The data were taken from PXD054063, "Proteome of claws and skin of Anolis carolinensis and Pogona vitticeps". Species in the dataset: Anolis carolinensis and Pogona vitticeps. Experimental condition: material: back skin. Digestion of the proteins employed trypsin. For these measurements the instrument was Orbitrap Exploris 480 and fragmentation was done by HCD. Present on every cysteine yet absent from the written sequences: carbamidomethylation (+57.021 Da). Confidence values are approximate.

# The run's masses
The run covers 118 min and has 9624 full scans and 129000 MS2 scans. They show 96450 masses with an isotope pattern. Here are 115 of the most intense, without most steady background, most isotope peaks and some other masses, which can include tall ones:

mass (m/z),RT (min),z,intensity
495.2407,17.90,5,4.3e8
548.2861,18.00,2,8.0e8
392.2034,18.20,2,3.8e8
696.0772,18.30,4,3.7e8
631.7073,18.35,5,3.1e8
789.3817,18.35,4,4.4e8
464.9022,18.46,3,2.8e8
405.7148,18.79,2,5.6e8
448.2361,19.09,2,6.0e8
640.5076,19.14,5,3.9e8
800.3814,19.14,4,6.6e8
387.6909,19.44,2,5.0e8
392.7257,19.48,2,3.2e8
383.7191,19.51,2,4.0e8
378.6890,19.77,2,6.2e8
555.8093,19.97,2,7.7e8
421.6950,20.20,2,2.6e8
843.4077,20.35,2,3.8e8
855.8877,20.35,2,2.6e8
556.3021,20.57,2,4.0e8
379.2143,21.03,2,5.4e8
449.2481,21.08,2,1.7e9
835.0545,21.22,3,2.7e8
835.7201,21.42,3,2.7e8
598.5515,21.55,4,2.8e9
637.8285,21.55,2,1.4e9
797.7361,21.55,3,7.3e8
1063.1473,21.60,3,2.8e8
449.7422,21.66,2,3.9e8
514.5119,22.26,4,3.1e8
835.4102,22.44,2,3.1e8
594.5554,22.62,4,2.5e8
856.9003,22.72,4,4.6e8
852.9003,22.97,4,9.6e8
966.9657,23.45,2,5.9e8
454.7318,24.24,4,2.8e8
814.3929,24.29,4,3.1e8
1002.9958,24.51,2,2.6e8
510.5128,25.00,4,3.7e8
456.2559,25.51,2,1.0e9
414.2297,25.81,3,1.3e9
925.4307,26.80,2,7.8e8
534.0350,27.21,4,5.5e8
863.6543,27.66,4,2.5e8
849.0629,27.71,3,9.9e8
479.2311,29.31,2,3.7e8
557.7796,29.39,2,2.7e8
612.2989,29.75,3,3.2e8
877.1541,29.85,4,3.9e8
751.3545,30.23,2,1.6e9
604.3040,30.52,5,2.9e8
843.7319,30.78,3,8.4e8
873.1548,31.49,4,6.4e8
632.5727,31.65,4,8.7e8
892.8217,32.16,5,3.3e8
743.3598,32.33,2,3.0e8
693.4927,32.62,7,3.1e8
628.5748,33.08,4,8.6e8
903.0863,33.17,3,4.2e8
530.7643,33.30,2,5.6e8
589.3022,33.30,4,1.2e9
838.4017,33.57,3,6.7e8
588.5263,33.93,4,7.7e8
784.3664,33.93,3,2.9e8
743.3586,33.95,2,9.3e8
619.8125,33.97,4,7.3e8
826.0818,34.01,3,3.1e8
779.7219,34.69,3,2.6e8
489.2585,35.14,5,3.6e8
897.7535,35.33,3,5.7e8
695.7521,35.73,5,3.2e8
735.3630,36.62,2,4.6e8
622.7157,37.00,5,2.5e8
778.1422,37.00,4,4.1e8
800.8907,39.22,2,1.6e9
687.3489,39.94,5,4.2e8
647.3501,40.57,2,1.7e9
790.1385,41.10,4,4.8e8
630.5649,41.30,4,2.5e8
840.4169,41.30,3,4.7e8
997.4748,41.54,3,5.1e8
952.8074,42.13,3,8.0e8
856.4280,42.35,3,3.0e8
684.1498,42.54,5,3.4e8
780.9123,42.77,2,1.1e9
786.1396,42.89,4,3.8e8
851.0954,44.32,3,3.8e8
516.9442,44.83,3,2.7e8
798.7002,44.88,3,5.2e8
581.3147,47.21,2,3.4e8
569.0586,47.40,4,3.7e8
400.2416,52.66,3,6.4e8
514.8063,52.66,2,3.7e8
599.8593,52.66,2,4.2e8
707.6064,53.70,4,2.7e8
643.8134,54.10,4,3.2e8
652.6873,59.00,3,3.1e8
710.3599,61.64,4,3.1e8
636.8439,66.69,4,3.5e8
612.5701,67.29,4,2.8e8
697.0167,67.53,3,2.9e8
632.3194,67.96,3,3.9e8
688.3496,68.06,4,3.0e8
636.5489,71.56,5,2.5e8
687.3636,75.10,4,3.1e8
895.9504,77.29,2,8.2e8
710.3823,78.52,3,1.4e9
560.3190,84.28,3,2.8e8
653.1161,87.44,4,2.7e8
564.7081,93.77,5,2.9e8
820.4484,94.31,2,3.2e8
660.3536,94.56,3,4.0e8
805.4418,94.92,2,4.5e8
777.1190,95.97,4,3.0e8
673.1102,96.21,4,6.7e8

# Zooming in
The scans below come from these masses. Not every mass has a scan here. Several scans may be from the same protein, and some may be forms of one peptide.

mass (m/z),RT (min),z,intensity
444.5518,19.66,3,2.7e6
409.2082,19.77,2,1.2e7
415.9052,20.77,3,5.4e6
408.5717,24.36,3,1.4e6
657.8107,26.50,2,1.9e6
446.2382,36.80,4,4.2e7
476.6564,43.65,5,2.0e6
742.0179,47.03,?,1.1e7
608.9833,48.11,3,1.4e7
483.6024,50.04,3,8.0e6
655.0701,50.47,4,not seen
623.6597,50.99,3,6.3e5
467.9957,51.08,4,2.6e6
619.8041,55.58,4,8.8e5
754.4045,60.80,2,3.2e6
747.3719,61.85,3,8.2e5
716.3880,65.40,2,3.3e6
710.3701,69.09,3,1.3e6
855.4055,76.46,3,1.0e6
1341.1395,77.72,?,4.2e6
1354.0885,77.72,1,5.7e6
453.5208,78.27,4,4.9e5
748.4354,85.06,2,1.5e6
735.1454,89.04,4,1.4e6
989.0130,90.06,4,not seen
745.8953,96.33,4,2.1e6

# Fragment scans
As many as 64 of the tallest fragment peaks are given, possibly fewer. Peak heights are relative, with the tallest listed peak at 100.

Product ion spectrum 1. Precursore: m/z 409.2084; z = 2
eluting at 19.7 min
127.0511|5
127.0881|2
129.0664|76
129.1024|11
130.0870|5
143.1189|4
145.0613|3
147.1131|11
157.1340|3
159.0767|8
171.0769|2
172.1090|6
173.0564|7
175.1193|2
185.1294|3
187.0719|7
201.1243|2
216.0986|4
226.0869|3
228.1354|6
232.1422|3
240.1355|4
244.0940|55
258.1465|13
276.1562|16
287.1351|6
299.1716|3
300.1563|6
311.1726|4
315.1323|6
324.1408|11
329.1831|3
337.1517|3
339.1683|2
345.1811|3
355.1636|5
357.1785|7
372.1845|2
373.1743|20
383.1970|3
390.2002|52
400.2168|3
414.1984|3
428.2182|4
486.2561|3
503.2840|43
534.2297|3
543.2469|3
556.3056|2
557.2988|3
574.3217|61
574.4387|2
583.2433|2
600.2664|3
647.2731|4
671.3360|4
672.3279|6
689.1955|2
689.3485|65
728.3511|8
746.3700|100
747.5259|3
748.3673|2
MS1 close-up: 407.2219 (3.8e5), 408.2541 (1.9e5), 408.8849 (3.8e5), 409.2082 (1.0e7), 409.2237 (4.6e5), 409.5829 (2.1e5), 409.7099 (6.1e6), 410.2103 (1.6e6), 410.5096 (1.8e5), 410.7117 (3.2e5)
Assignments:
y1	147.1131
y2	276.1562
y3	390.2002
y4	503.2840
y5	574.3217
y6	689.3485
y6²⁺	345.1811
y7	746.3700
b2	129.0664
b3	244.0940
b4	315.1323
b5	428.2182
y1-H2O	129.1024
y1-NH3	130.0870
y2-H2O	258.1465
y3-NH3	373.1743
y4-NH3	486.2561
y5-H2O	556.3056
y5-NH3	557.2988
y6-H2O	671.3360
y6-NH3	672.3279
a3	216.0986
a4	287.1351
GD-CO internal	145.0613
AL-CO internal	157.1340
DA-CO internal	159.0767
GD internal	173.0564
AL internal	185.1294
DA internal	187.0719
LN internal	228.1354
ALN internal	299.1716
DAL internal	300.1563
LNE-H2O internal	339.1683
LNE internal	357.1785
DALN internal	414.1984
Call: AGDALNEK, 0.99

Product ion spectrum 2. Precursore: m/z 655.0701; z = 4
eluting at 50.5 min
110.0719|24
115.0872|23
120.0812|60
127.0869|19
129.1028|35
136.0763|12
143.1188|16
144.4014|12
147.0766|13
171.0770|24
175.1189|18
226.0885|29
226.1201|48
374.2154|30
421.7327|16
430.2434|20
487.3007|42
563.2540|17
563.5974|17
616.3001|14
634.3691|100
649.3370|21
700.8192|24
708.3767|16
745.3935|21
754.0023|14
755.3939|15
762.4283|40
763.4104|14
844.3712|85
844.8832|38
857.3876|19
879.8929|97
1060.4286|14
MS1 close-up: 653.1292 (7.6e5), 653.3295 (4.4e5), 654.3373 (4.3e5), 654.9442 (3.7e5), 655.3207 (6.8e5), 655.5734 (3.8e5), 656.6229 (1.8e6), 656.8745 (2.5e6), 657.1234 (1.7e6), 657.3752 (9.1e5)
Assignments:
y1	175.1189
y3	374.2154
y4	487.3007
y5	634.3691
y6	762.4283
y7²⁺	430.2434
b12²⁺	700.8192
b15²⁺	844.3712
b15³⁺	563.2540
b16²⁺	879.8929
y7-NH3²⁺	421.7327
a2	147.0766
PQ internal	226.1201
imm. H	110.0719
imm. F	120.0812
imm. Y	136.0763
Call: SSGEEMKHTYHLTADAPQFIQAR, 0.90

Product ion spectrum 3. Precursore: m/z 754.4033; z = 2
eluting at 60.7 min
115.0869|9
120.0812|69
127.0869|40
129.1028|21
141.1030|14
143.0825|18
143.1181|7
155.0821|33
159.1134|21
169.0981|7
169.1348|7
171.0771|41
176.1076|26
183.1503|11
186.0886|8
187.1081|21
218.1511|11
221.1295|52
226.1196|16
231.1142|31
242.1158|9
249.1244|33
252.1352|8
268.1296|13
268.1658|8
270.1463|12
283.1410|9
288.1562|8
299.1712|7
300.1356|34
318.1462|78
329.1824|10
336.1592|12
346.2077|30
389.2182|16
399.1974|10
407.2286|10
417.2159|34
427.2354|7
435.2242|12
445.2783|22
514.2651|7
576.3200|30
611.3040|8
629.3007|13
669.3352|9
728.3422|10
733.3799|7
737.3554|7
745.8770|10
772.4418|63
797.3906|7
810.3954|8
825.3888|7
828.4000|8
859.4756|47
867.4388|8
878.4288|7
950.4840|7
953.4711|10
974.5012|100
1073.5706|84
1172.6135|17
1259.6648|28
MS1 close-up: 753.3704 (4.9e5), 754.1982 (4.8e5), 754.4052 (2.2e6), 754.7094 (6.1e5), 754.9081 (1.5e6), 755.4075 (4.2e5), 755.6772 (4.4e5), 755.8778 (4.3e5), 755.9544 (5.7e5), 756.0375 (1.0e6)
Assignments:
y2	218.1511
y3	346.2077
y4	445.2783
y5	576.3200
y7	772.4418
y8	859.4756
y9	974.5012
y10	1073.5706
y12	1259.6648
b2	249.1244
b3	336.1592
b4	435.2242
y1-H2O	129.1028
y3-NH3	329.1824
b2-H2O	231.1142
b3-H2O	318.1462
b4-H2O	417.2159
a2	221.1295
a4	407.2286
SV-CO internal	159.1134
SV-H2O internal	169.0981
SV internal	187.1081
TSV-H2O internal	270.1463
TSV internal	288.1562
VQA internal	299.1712
imm. F	120.0812
Call: FTSVVDSPVMVQAK, 0.99

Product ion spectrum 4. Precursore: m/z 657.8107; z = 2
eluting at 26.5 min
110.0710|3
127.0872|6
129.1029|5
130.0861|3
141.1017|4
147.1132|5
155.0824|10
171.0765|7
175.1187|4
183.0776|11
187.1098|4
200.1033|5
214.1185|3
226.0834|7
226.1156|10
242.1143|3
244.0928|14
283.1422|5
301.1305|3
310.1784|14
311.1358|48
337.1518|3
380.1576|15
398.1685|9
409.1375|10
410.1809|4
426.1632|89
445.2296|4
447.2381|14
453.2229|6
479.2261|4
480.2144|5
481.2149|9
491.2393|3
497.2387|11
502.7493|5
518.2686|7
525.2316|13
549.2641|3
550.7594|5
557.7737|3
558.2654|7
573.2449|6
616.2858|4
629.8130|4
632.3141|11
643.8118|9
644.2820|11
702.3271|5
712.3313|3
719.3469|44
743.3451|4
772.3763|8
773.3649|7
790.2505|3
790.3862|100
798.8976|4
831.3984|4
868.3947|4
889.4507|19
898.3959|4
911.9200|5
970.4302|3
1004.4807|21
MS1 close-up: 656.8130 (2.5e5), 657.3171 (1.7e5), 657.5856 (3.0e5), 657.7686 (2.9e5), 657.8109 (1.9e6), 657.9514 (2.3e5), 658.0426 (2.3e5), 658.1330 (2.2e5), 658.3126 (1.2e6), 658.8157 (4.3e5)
Assignments:
y1	147.1132
y2	310.1784
y3	447.2381
y4	518.2686
y5	632.3141
y6	719.3469
y7	790.3862
y8	889.4507
y8²⁺	445.2296
y9	1004.4807
y9²⁺	502.7493
b2	183.0776
b3	311.1358
b4	426.1632
b5	525.2316
b9	868.3947
y1-H2O	129.1029
y1-NH3	130.0861
y6-NH3	702.3271
y7-H2O	772.3763
y7-NH3	773.3649
y10-H2O²⁺	557.7737
y10-NH3²⁺	558.2654
b4-NH3	409.1375
a2	155.0824
a3	283.1422
a4	398.1685
a5	497.2387
AQ internal	200.1033
QD internal	244.0928
HY internal	301.1305
SNAH internal	410.1809
imm. H	110.0710
Call: [Gln->pyro-Glu]-QAQDVASNAHYK, 0.99

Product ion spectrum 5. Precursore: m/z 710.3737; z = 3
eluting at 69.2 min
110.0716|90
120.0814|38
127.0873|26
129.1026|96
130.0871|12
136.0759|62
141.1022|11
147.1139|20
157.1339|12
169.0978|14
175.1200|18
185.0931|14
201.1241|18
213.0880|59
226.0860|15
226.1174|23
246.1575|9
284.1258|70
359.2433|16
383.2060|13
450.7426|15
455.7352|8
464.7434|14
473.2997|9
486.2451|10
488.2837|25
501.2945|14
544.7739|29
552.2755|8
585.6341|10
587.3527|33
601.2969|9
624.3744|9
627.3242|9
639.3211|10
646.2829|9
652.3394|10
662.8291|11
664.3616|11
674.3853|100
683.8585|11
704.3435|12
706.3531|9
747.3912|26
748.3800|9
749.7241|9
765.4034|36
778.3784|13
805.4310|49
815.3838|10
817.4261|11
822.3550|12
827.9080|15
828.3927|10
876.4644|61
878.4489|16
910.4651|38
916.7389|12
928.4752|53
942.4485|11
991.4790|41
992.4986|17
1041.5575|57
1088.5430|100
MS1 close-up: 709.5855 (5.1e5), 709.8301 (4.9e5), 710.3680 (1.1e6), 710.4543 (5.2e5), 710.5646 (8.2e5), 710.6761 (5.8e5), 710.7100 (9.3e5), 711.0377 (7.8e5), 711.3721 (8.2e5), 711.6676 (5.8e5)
Assignments:
y1	175.1200
y2	246.1575
y3	359.2433
y4	488.2837
y5	587.3527
y6	674.3853
y7	805.4310
y8	876.4644
y9	991.4790
y10	1088.5430
y10²⁺	544.7739
b4	501.2945
b5	664.3616
b6	765.4034
b6²⁺	383.2060
b7	928.4752
b7²⁺	464.7434
b8	1041.5575
b10²⁺	627.3242
b11²⁺	662.8291
b6-H2O	747.3912
b7-H2O	910.4651
b7-H2O²⁺	455.7352
a4	473.2997
PD-CO internal	185.0931
PD internal	213.0880
PDA internal	284.1258
imm. H	110.0716
imm. Y	136.0759
Call: LIHHYTYLPDAMSVELAR, 0.99

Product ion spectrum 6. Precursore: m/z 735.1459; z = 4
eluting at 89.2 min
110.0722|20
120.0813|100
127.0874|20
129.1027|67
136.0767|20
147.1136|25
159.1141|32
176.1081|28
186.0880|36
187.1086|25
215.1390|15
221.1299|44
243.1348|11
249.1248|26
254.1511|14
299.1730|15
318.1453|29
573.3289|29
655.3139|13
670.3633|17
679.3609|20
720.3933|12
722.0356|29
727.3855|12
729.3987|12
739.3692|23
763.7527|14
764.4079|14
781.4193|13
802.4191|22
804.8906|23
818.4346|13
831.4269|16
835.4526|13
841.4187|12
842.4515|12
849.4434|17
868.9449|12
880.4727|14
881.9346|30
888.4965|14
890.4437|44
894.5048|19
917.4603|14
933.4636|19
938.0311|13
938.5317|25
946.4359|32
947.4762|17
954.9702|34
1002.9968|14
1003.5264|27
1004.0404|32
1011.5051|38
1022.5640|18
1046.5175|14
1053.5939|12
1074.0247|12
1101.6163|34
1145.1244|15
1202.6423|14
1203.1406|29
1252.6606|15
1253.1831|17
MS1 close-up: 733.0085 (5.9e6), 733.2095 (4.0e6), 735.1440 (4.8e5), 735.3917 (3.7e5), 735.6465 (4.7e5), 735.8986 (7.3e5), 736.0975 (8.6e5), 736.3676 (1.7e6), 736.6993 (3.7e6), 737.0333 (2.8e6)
Assignments:
y1	147.1136
y6	781.4193
y7	894.5048
y8	1022.5640
y15²⁺	888.4965
y16²⁺	938.0311
y19²⁺	1101.6163
y20²⁺	1145.1244
y20³⁺	763.7527
y21²⁺	1202.6423
b2	249.1248
y1-H2O	129.1027
y6-NH3	764.4079
b3-H2O	318.1453
a2	221.1299
VQA internal	299.1730
imm. F	120.0813
imm. Y	136.0767
y16²⁺ isotope	938.5317
y21²⁺ isotope	1203.1406
Call: FTSVVDSPVMVQAKQNALQLSDRLYK, 0.90

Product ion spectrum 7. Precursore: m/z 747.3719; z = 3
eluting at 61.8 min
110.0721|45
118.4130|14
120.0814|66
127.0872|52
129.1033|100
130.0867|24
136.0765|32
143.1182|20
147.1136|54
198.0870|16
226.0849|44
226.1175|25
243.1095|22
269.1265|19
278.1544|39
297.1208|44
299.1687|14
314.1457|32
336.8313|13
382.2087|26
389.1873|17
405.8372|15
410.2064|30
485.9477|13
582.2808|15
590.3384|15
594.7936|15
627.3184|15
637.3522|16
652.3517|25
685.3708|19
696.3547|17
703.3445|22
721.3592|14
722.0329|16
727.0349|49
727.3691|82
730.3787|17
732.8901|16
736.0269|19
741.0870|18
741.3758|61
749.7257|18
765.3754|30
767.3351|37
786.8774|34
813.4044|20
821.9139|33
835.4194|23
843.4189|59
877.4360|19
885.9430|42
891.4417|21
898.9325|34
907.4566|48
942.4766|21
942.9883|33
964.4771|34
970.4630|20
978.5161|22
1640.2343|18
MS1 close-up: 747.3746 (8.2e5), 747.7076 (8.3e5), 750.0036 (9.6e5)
Assignments:
y1	147.1136
y2	278.1544
y7	767.3351
y13²⁺	786.8774
y14²⁺	843.4189
y15²⁺	907.4566
b2	243.1095
b3	314.1457
y1-H2O	129.1033
y1-NH3	130.0867
y3-H2O	389.1873
y15-NH3²⁺	898.9325
b2-NH3	226.0849
b3-NH3	297.1208
b4-NH3	410.2064
parent-H2O³⁺	741.3758
imm. Y	136.0765
Call: QNALQLSDRLYK[Carbamyl]SSGEEMK, 0.35

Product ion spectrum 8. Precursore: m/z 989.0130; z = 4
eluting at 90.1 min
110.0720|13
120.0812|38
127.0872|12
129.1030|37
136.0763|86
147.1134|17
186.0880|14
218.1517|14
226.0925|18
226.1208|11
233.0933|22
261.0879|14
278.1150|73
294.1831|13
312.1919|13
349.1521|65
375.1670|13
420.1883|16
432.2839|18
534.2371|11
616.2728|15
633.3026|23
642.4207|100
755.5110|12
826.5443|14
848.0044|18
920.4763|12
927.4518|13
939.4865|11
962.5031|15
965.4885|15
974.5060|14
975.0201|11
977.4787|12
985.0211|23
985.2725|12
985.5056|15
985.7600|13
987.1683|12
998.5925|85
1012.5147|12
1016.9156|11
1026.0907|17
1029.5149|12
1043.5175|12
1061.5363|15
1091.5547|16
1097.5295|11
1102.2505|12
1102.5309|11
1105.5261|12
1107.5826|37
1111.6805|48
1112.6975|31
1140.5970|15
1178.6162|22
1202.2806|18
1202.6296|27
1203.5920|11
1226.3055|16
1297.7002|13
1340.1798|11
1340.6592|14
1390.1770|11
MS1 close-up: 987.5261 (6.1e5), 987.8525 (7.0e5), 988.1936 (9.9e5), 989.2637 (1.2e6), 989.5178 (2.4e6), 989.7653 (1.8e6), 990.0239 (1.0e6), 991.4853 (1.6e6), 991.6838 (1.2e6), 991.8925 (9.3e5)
Assignments:
y1	147.1134
y2	218.1517
y4	432.2839
y6	642.4207
y7	755.5110
y8	826.5443
y10	998.5925
y11	1111.6805
y17²⁺	848.0044
y30³⁺	1107.5826
y31³⁺	1140.5970
y32³⁺	1178.6162
b2	278.1150
b3	349.1521
b4	420.1883
b5	534.2371
b6	633.3026
y1-H2O	129.1030
b2-NH3	261.0879
b6-NH3	616.2728
NA internal	186.0880
PIT-H2O internal	294.1831
PIT internal	312.1919
imm. H	110.0720
imm. Y	136.0763
Call: YNAANVSDAYYKQDYHELIAKGNNVLGDAIPITLAK, 0.90

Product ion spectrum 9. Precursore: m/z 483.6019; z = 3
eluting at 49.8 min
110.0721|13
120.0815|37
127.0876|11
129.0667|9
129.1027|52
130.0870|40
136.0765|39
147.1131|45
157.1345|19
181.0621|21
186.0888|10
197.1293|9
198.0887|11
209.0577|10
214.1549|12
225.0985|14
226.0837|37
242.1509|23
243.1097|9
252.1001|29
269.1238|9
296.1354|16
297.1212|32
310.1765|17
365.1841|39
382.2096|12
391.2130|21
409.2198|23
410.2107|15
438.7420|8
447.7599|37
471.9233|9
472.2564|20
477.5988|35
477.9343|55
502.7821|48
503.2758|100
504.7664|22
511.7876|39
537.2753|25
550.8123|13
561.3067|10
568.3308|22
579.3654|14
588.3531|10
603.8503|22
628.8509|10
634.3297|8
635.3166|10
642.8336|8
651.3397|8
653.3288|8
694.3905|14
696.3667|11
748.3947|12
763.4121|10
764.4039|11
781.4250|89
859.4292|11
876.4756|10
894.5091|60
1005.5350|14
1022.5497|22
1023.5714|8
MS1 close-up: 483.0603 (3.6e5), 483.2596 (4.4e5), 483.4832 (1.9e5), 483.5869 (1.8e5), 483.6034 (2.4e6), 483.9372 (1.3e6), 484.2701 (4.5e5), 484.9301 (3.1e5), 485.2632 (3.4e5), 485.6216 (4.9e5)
Relative to scan 6, this peptide measures about 1488.77 Da lighter. The peaks in common include scan 6's y1, y6 and y7.
Assignments:
y1	147.1131
y2	310.1765
y4	579.3654
y5	694.3905
y6	781.4250
y6²⁺	391.2130
y7	894.5091
y7²⁺	447.7599
y8²⁺	511.7876
y9²⁺	568.3308
y10²⁺	603.8503
b2	243.1097
y1-H2O	129.1027
y1-NH3	130.0870
y6-H2O	763.4121
y6-NH3	764.4039
y6-H2O²⁺	382.2096
y8-NH3	1005.5350
y8-H2O²⁺	502.7821
y8-NH3²⁺	503.2758
b2-H2O	225.0985
b2-NH3	226.0837
b3-H2O	296.1354
b3-NH3	297.1212
b4-H2O	409.2198
b4-NH3	410.2107
b5-H2O	537.2753
b9-H2O²⁺	504.7664
b10-H2O²⁺	561.3067
b11-H2O²⁺	642.8336
parent-H2O³⁺	477.5988
NA internal	186.0888
LQ-CO internal	214.1549
LQ internal	242.1509
LSDR internal	472.2564
imm. Y	136.0765
parent-H2O³⁺ isotope	477.9343
Call: QNALQLSDRLYK, 0.99

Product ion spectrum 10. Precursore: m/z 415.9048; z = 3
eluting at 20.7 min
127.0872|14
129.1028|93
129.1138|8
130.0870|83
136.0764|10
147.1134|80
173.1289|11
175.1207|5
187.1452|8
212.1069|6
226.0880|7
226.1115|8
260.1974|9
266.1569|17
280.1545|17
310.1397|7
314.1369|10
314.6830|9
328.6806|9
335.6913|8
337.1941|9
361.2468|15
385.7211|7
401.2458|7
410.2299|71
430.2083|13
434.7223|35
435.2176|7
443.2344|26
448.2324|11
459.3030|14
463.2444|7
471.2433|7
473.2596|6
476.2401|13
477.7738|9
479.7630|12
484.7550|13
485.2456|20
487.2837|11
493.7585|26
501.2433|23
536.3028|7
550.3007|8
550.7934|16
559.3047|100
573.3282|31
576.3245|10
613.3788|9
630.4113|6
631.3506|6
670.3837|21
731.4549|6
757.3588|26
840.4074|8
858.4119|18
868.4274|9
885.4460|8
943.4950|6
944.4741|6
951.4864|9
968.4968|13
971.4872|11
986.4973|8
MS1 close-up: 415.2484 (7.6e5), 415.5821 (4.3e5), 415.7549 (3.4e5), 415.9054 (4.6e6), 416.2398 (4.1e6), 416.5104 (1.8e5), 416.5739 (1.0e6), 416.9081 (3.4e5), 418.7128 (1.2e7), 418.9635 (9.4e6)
Assignments:
y1	147.1134
y2	260.1974
y3	361.2468
y5	573.3282
y6	670.3837
y6²⁺	335.6913
y8²⁺	477.7738
y9²⁺	559.3047
b4	576.3245
b5²⁺	337.1941
b6²⁺	385.7211
b7²⁺	443.2344
b8	986.4973
b8²⁺	493.7585
b9²⁺	550.3007
y1-H2O	129.1028
y1-NH3	130.0870
y9-NH3²⁺	550.7934
b4-NH3²⁺	280.1545
b5-NH3²⁺	328.6806
b7-NH3	868.4274
b7-NH3²⁺	434.7223
b8-H2O	968.4968
b8-H2O²⁺	484.7550
b8-NH3²⁺	485.2456
parent-NH3³⁺	410.2299
PPD internal	310.1397
PDT internal	314.1369
YRQ internal	448.2324
imm. R	129.1138
imm. Y	136.0764
Call: KYRQPPDTIK, 0.99

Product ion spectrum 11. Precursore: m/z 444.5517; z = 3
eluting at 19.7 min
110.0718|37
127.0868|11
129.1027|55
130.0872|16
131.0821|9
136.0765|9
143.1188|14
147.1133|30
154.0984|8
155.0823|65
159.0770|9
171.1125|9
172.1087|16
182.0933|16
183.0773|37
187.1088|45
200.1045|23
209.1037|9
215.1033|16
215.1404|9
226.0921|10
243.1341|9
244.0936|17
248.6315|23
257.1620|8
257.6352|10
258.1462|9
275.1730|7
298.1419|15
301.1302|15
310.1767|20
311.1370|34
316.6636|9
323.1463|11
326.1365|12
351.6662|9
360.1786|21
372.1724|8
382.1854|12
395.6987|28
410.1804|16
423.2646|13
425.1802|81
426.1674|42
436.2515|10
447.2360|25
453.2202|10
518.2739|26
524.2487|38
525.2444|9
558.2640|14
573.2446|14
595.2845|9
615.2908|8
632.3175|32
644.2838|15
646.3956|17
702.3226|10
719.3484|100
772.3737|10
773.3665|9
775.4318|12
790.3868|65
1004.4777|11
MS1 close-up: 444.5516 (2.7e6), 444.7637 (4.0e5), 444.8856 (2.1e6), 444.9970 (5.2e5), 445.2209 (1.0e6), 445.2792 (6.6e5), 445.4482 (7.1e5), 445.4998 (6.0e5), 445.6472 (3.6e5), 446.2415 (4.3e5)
Against scan 4, this peptide measures about 17.03 Da heavier. Shared peaks include that scan's y1, y2, y3, y4, y5, y6, y7 and y9. Moved by the same mass: that scan's b2 to 200.1045.
Assignments:
y1	147.1133
y2	310.1767
y3	447.2360
y4	518.2739
y5	632.3175
y5²⁺	316.6636
y6	719.3484
y6²⁺	360.1786
y7	790.3868
y7²⁺	395.6987
y9	1004.4777
b2	200.1045
y1-H2O	129.1027
y1-NH3	130.0872
y5-NH3	615.2908
y6-NH3	702.3226
y6-NH3²⁺	351.6662
y7-H2O	772.3737
y7-NH3	773.3665
y10-NH3²⁺	558.2640
b2-H2O	182.0933
b2-NH3	183.0773
b3-NH3	311.1370
b4-H2O	425.1802
b4-NH3	426.1674
b5-H2O	524.2487
b6-H2O	595.2845
a2	172.1087
AS-CO internal	131.0821
VA-CO internal	143.1188
AS internal	159.0770
VA internal	171.1125
DV-CO internal	187.1088
AH internal	209.1037
DV internal	215.1033
QD internal	244.0936
VAS internal	258.1462
HY internal	301.1302
NAH internal	323.1463
SNAH internal	410.1804
imm. H	110.0718
imm. Y	136.0765
Call: QAQDVASNAHYK, 0.99

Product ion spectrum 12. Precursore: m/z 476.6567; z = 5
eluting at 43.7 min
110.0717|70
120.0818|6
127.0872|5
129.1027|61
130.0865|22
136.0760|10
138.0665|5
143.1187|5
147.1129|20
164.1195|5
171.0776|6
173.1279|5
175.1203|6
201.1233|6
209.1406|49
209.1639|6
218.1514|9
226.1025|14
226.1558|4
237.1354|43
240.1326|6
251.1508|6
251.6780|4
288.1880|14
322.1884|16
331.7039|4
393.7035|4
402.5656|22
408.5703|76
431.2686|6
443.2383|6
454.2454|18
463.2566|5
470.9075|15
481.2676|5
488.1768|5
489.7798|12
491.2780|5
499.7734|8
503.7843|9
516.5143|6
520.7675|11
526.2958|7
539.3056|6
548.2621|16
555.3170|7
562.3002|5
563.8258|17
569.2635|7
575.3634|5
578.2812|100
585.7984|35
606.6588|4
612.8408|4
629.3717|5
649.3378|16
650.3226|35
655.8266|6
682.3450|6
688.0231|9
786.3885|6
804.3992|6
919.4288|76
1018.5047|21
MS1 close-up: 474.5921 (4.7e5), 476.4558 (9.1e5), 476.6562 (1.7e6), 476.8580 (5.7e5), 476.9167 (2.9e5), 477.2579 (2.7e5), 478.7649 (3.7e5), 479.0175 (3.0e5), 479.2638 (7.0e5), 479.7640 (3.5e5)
Assignments:
y1	147.1129
y2	218.1514
y4	431.2686
y5	562.3002
y6	649.3378
y7	786.3885
y7²⁺	393.7035
y8²⁺	443.2383
y9²⁺	499.7734
y10²⁺	563.8258
y11³⁺	408.5703
b2	237.1354
b8²⁺	463.2566
b9²⁺	520.7675
b10²⁺	578.2812
b18³⁺	688.0231
y1-H2O	129.1027
y1-NH3	130.0865
y2-NH3	201.1233
y10-NH3²⁺	555.3170
b8-H2O²⁺	454.2454
b12-NH3²⁺	682.3450
a2	209.1406
PK internal	226.1558
imm. H	110.0717
imm. F	120.0818
Call: HVGFRSLQDDPKLVHSMNVAK picked at isotope +1, 0.99

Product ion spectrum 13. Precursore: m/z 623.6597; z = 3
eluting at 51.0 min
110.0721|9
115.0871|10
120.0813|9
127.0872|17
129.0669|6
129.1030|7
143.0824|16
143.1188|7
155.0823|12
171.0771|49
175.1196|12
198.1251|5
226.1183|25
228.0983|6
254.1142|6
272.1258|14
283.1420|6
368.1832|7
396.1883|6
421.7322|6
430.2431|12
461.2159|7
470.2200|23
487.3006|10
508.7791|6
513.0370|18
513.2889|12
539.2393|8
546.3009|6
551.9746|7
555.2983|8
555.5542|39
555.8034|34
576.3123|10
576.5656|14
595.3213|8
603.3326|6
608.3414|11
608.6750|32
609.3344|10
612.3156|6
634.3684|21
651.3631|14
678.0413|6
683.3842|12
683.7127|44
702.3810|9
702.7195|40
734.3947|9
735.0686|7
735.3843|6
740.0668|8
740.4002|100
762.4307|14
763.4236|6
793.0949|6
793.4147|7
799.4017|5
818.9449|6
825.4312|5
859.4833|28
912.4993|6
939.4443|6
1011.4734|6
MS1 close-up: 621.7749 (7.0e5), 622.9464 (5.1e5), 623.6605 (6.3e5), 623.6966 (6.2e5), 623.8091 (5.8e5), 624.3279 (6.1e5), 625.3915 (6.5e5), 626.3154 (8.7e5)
Relative to scan 2, the neutral mass is about 748.29 Da lighter. Recurring here: that scan's y1, y4, y5, y6 and y7²⁺. Moved by the same mass, divided by the ion's charge: that scan's b15²⁺ to 470.2200 (b8²⁺ here).
Assignments:
y1	175.1196
y4	487.3006
y5	634.3684
y6	762.4307
y7	859.4833
y7²⁺	430.2431
y13²⁺	734.3947
b4	539.2393
b8	939.4443
b8²⁺	470.2200
y7-NH3²⁺	421.7322
b6-H2O²⁺	368.1832
b8-H2O²⁺	461.2159
imm. H	110.0721
imm. F	120.0813
Call: HTYHLTADAPQFIQAR, 0.90

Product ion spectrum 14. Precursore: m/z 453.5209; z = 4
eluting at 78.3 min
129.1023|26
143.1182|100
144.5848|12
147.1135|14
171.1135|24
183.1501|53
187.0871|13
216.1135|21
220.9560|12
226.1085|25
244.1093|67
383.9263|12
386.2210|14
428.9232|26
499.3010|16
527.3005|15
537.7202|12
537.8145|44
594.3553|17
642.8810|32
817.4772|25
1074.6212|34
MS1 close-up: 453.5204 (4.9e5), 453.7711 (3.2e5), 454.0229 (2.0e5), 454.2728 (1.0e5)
Assignments:
y1	147.1135
y7	817.4772
y10	1074.6212
y10²⁺	537.8145
y11²⁺	594.3553
y12²⁺	642.8810
y12³⁺	428.9232
b2	171.1135
b5	527.3005
y1-H2O	129.1023
a2	143.1182
a5	499.3010
GW-CO internal	216.1135
GW internal	244.1093
Call: GIGWIPIGSLDVEKAKK, 0.90

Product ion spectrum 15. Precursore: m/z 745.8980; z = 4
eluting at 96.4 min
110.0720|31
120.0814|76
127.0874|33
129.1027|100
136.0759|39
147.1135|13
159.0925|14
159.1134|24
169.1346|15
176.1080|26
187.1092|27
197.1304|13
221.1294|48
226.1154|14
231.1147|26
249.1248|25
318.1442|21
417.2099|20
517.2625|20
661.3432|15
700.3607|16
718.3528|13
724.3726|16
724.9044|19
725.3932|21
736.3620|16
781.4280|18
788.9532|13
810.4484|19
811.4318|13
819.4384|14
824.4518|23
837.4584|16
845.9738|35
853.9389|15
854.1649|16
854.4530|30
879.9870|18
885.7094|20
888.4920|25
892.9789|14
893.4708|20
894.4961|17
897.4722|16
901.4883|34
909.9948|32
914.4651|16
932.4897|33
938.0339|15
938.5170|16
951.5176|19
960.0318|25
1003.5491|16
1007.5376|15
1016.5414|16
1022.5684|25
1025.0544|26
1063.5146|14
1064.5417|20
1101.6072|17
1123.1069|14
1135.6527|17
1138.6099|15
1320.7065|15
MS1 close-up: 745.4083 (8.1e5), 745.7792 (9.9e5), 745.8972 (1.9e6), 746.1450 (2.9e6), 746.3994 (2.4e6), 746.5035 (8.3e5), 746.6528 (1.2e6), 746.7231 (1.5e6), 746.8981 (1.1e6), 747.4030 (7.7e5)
Compared with scan 6, this peptide measures about 43.01 Da heavier. Shared peaks include that scan's b2, y1, y6, y7 and y8. Moved by the same mass, divided by the ion's charge: that scan's y15²⁺ to 909.9948, y19²⁺ to 1123.1069.
Assignments:
y1	147.1135
y6	781.4280
y7	894.4961
y8	1022.5684
y9	1135.6527
y11	1320.7065
y12²⁺	724.9044
y13²⁺	810.4484
y14²⁺	845.9738
y15²⁺	909.9948
y17²⁺	1025.0544
y19²⁺	1123.1069
b2	249.1248
b7	736.3620
b9	932.4897
b10	1063.5146
y1-H2O	129.1027
y14-NH3²⁺	837.4584
y15-NH3²⁺	901.4883
y17-NH3²⁺	1016.5414
b2-H2O	231.1147
b3-H2O	318.1442
b4-H2O	417.2099
b7-H2O	718.3528
b9-H2O	914.4651
a2	221.1294
SV-CO internal	159.1134
PV-CO internal	169.1346
SV internal	187.1092
PV internal	197.1304
imm. F	120.0814
imm. Y	136.0759
Call: FTSVVDSPVMVQAK[Carbamyl]QNALQLSDRLYK, 0.85

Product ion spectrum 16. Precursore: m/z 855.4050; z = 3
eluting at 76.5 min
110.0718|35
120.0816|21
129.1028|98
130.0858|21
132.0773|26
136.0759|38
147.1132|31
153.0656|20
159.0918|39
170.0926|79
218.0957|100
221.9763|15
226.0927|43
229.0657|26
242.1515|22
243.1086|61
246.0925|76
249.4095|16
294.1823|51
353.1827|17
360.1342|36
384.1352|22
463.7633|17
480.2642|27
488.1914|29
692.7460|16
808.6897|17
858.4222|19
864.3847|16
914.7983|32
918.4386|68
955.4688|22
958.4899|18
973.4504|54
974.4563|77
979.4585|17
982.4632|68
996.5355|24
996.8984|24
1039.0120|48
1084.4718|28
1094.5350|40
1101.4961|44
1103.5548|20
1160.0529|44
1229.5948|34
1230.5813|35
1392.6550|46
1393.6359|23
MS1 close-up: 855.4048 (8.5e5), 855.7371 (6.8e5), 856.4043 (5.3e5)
Assignments:
y1	147.1132
y2	294.1823
y3	480.2642
y6	858.4222
y7	973.4504
y8	1101.4961
y9	1229.5948
y10	1392.6550
y14²⁺	918.4386
y15²⁺	982.4632
y16²⁺	1039.0120
y18²⁺	1160.0529
b2	246.0925
b3	360.1342
b4	488.1914
y1-H2O	129.1028
y1-NH3	130.0858
y8-NH3	1084.4718
y17-NH3²⁺	1094.5350
b2-NH3	229.0657
a2	218.0957
QI internal	242.1515
NQ internal	243.1086
imm. F	120.0816
imm. Y	136.0759
imm. W	159.0918
Call: NMNQIQSENLYKQDYNTWFK, 0.99

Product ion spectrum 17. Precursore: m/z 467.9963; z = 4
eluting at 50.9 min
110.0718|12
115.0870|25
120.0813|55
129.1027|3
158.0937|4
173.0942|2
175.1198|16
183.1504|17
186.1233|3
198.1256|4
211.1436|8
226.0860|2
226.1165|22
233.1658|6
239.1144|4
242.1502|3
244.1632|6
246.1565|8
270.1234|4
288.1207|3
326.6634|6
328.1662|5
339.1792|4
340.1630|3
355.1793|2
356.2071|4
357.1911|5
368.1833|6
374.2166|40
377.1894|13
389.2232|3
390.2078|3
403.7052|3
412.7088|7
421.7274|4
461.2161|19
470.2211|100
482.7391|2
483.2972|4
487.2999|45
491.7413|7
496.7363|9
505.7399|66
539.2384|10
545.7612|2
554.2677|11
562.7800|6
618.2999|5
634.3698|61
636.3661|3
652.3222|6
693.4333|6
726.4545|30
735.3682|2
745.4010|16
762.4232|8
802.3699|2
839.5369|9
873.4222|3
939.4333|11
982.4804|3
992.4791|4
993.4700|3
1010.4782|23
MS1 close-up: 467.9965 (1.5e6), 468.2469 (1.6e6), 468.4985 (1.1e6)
Same neutral mass as scan 13, in a different charge state and at about the same time. Shared peaks include that scan's b4, b8, b8²⁺, y1, y4, y5 and y6.
Assignments:
y1	175.1198
y2	246.1565
y3	374.2166
y4	487.2999
y5	634.3698
y6	762.4232
b2	239.1144
b4	539.2384
b4²⁺	270.1234
b5	652.3222
b5²⁺	326.6634
b6²⁺	377.1894
b7²⁺	412.7088
b8	939.4333
b8²⁺	470.2211
b9	1010.4782
b9²⁺	505.7399
b10²⁺	554.2677
b11²⁺	618.2999
y1-NH3	158.0937
y3-H2O	356.2071
y3-NH3	357.1911
y6-NH3	745.4010
y7-NH3²⁺	421.7274
b6-H2O	735.3682
b6-H2O²⁺	368.1833
b7-H2O²⁺	403.7052
b8-H2O²⁺	461.2161
b9-H2O²⁺	496.7363
a9	982.4804
TA internal	173.0942
IQ internal	242.1502
TAD internal	288.1207
QFI internal	389.2232
imm. H	110.0718
imm. F	120.0813
Call: HTYHLTADAPQFIQAR, 0.90

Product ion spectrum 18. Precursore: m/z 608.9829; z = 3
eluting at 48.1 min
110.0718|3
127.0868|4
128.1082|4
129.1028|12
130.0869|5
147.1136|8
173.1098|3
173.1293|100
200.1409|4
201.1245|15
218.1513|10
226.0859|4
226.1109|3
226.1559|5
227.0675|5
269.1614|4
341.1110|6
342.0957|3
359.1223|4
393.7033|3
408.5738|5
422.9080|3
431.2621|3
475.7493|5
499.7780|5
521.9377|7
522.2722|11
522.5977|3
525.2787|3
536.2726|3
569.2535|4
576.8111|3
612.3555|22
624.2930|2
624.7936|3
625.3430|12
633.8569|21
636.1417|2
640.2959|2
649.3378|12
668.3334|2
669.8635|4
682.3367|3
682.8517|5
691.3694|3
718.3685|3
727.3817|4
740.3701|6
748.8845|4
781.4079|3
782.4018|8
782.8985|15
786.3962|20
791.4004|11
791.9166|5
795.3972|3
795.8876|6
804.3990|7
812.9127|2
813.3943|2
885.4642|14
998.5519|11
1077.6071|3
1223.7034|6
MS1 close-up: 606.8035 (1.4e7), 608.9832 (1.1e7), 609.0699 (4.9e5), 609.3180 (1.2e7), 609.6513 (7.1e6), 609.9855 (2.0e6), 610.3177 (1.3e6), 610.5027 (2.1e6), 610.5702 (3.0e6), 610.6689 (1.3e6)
Assignments:
y1	147.1136
y2	218.1513
y4	431.2621
y6	649.3378
y7	786.3962
y7²⁺	393.7033
y8	885.4642
y9	998.5519
y9²⁺	499.7780
y11²⁺	633.8569
y12²⁺	691.3694
y13²⁺	748.8845
y14²⁺	812.9127
b2	201.1245
b14²⁺	804.3990
y1-H2O	129.1028
y1-NH3	130.0869
y2-H2O	200.1409
y10-NH3²⁺	576.8111
y11-NH3²⁺	625.3430
y12-NH3²⁺	682.8517
y13-NH3²⁺	740.3701
b14-H2O²⁺	795.3972
b14-NH3²⁺	795.8876
a2	173.1293
PK[Carbamyl] internal	269.1614
QDD internal	359.1223
imm. H	110.0718
Call: SLQDDPK[Carbamyl]LVHSMNVAK, 0.40; SIQDDPK[Carbamyl]LVHSMNVAK, 0.40
The I/L forms fit the peaks equally well.

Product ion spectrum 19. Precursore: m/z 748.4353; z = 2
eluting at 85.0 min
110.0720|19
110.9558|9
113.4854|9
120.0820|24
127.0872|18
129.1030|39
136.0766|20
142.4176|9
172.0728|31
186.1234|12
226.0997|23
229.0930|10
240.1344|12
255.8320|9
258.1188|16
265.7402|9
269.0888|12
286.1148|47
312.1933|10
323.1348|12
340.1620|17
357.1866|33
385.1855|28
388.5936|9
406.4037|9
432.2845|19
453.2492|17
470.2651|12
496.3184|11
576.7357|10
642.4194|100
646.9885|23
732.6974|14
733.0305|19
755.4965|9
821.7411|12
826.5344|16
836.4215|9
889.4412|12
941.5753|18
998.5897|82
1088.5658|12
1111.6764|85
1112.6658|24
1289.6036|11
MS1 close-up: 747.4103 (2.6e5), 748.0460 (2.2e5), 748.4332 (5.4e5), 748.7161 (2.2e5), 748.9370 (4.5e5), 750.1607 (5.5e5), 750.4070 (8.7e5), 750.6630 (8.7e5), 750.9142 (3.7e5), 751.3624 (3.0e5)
Relative to scan 8, this peptide measures about 2457.17 Da lighter. The peaks in common include that scan's y4, y6, y7, y8, y10 and y11.
Assignments:
y4	432.2845
y6	642.4194
y7	755.4965
y8	826.5344
y9	941.5753
y10	998.5897
y11	1111.6764
b2	172.0728
b3	286.1148
b4	385.1855
y1-H2O	129.1030
b3-NH3	269.0888
b9-H2O	836.4215
a3	258.1188
a4	357.1866
NN internal	229.0930
PIT internal	312.1933
Call: GNNVLGDAIPITLAK, 0.99

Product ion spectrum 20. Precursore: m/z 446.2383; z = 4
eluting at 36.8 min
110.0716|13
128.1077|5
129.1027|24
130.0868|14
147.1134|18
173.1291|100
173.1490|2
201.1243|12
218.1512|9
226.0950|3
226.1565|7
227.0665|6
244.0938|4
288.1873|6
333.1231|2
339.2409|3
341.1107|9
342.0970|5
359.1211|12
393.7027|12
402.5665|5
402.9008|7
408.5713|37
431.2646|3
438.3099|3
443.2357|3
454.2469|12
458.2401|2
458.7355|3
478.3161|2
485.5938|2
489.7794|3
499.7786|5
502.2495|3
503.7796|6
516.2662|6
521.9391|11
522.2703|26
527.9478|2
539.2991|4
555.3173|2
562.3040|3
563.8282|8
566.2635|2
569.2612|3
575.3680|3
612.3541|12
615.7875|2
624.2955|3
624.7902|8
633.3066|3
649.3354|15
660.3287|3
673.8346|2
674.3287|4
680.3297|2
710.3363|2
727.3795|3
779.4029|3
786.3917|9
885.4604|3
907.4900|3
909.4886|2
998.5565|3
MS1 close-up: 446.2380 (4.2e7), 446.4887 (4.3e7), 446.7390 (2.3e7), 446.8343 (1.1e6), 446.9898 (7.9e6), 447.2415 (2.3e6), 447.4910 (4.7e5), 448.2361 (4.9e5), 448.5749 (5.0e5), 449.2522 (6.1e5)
Assignments:
y1	147.1134
y2	218.1512
y4	431.2646
y5	562.3040
y6	649.3354
y7	786.3917
y7²⁺	393.7027
y8	885.4604
y8²⁺	443.2357
y9	998.5565
y9²⁺	499.7786
y10²⁺	563.8282
y11²⁺	612.3541
y11³⁺	408.5713
y13²⁺	727.3795
y14³⁺	527.9478
b2	201.1243
b14³⁺	522.2703
y1-H2O	129.1027
y1-NH3	130.0868
y10-NH3²⁺	555.3173
a2	173.1291
PK internal	226.1565
QD internal	244.0938
SMN internal	333.1231
PKL internal	339.2409
QDD internal	359.1211
PKLV internal	438.3099
KLVH internal	478.3161
PKLVH internal	575.3680
imm. H	110.0716
Call: SLQDDPKLVHSMNVAK, 0.50; SIQDDPKLVHSMNVAK, 0.50
The I/L forms fit the peaks equally well.

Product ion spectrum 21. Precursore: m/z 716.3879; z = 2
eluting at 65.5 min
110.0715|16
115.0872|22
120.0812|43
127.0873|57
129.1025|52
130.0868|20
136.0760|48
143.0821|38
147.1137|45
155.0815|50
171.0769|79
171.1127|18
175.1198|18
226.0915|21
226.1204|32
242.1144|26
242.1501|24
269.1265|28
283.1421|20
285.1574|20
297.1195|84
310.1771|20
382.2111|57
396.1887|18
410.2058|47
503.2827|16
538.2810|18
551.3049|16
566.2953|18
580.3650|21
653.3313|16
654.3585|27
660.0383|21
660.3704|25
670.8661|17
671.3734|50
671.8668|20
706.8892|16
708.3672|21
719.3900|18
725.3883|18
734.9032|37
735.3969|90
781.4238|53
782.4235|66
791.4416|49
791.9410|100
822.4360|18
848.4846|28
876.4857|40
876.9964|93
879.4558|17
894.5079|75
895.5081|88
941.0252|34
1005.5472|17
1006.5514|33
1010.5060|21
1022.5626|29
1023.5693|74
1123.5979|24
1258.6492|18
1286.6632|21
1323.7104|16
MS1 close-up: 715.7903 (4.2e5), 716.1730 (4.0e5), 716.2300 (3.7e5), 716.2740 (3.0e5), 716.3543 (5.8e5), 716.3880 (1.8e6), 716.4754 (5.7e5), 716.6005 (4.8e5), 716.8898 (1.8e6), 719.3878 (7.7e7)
Relative to scan 9, the neutral mass is about 17.02 Da lighter. Shared peaks include scan 9's y1, y2, y6 and y7.
Assignments:
y1	147.1137
y2	310.1771
y6	781.4238
y7	894.5079
y8	1022.5626
b3	297.1195
b4	410.2058
y1-H2O	129.1025
y1-NH3	130.0868
y6-H2O²⁺	382.2111
y8-NH3	1005.5472
a3	269.1265
imm. Y	136.0760
Call: [Gln->pyro-Glu]-QNALQLSDRLYK, 0.99

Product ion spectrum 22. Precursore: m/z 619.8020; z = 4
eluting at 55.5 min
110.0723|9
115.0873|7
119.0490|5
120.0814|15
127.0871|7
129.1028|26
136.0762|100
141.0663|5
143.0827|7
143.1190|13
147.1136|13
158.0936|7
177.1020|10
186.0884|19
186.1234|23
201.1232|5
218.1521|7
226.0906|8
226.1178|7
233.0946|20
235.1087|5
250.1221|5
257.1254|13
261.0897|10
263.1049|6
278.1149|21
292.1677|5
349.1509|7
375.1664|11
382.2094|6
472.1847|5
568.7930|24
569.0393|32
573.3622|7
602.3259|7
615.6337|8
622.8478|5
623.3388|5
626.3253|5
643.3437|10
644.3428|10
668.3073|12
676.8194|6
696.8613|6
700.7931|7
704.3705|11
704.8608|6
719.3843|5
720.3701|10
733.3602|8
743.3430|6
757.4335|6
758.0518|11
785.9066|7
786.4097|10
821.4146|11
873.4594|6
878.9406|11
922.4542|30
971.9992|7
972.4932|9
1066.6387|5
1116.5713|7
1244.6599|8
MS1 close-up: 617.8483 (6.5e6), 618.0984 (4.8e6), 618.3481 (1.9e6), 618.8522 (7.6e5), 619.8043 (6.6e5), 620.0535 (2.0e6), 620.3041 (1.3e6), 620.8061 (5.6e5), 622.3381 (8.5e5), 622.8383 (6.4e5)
Compared with scan 8, the neutral mass is about 1476.84 Da lighter. The peaks in common include that scan's b2, b3, y1 and y2.
Assignments:
y1	147.1136
y2	218.1521
y5	573.3622
y9	1116.5713
y10	1244.6599
y10²⁺	622.8478
y11²⁺	704.3705
y12²⁺	785.9066
y13²⁺	821.4146
y14²⁺	878.9406
y15²⁺	922.4542
y16²⁺	971.9992
b2	278.1149
b3	349.1509
y1-H2O	129.1028
y2-NH3	201.1232
b2-NH3	261.0897
a2	250.1221
NAA internal	257.1254
imm. H	110.0723
imm. Y	136.0762
y12²⁺ isotope	786.4097
y16²⁺ isotope	972.4932
Call: YNAANVSDAYYKQDYHELIAK, 0.99

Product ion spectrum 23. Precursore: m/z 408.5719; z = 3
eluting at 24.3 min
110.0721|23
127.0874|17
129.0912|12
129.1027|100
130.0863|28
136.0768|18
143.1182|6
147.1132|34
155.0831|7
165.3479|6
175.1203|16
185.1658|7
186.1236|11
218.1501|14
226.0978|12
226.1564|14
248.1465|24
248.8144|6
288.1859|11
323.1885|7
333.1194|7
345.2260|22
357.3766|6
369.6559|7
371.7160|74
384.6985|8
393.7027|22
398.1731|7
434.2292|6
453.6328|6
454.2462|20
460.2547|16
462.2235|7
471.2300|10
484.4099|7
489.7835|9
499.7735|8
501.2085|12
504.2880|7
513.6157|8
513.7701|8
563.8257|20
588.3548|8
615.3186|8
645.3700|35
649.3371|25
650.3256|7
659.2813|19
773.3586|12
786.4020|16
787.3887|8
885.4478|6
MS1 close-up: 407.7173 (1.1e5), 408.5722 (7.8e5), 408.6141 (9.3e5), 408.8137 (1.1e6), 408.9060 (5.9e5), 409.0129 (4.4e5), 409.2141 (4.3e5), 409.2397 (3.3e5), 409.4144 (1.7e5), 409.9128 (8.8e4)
Assignments:
y1	147.1132
y2	218.1501
y6	649.3371
y7	786.4020
y7²⁺	393.7027
y8	885.4478
y9²⁺	499.7735
y10²⁺	563.8257
b2	226.1564
b5²⁺	288.1859
b8²⁺	454.2462
y1-H2O	129.1027
y1-NH3	130.0863
y7-H2O²⁺	384.6985
y8-H2O²⁺	434.2292
b6-NH3	645.3700
b6-NH3²⁺	323.1885
imm. H	110.0721
Call: PKIVHSMNVAK, 0.50; PKLVHSMNVAK, 0.50
The I/L forms fit the peaks equally well.

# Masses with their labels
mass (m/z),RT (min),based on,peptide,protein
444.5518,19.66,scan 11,QAQDVASNAHYK,NEB
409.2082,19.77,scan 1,AGDALNEK,NEB
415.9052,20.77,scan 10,KYRQPPDTIK,NEB
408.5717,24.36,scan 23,PKIVHSMNVAK (I or L uncertain),NEB
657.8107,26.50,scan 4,[Gln->pyro-Glu]-QAQDVASNAHYK,NEB
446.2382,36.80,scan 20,SLQDDPKLVHSMNVAK (I or L uncertain),NEB
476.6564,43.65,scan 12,HVGFRSLQDDPKLVHSMNVAK picked at isotope +1,NEB
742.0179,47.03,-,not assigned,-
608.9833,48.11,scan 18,SLQDDPK[Carbamyl]LVHSMNVAK (only a guess),"NEB, if the peptide is right"
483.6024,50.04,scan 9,QNALQLSDRLYK,NEB
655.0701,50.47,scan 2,SSGEEMKHTYHLTADAPQFIQAR,NEB
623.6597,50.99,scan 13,HTYHLTADAPQFIQAR,NEB
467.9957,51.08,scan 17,HTYHLTADAPQFIQAR,NEB
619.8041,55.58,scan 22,YNAANVSDAYYKQDYHELIAK,NEB
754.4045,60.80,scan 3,FTSVVDSPVMVQAK,NEB
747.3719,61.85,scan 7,QNALQLSDRLYK[Carbamyl]SSGEEMK (only a guess),"NEB, if the peptide is right"
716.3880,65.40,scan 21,[Gln->pyro-Glu]-QNALQLSDRLYK,NEB
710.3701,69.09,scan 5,LIHHYTYLPDAMSVELAR,NEB
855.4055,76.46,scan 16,NMNQIQSENLYKQDYNTWFK,NEB
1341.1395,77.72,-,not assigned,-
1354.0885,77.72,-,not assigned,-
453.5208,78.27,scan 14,GIGWIPIGSLDVEKAKK,NEB
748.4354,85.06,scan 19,GNNVLGDAIPITLAK,NEB
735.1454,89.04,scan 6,FTSVVDSPVMVQAKQNALQLSDRLYK,NEB
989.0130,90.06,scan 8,YNAANVSDAYYKQDYHELIAKGNNVLGDAIPITLAK,NEB
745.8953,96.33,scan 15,FTSVVDSPVMVQAK[Carbamyl]QNALQLSDRLYK,NEB

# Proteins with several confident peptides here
- Scans 1, 2, 3, 4, 5, 6, 8, 9, 10, 11, 12, 13, 14, 15, 16, 17, 19, 20, 21, 22 and 23: 17 peptides of Nebulin isoform X1 (NEB, A0ABM5F1Q5). These scans cover residues 1198-1317, 1339-1359, 1391-1402 and 1404-1441 of its 7282 residues. Scans 7 and 18 may belong here too.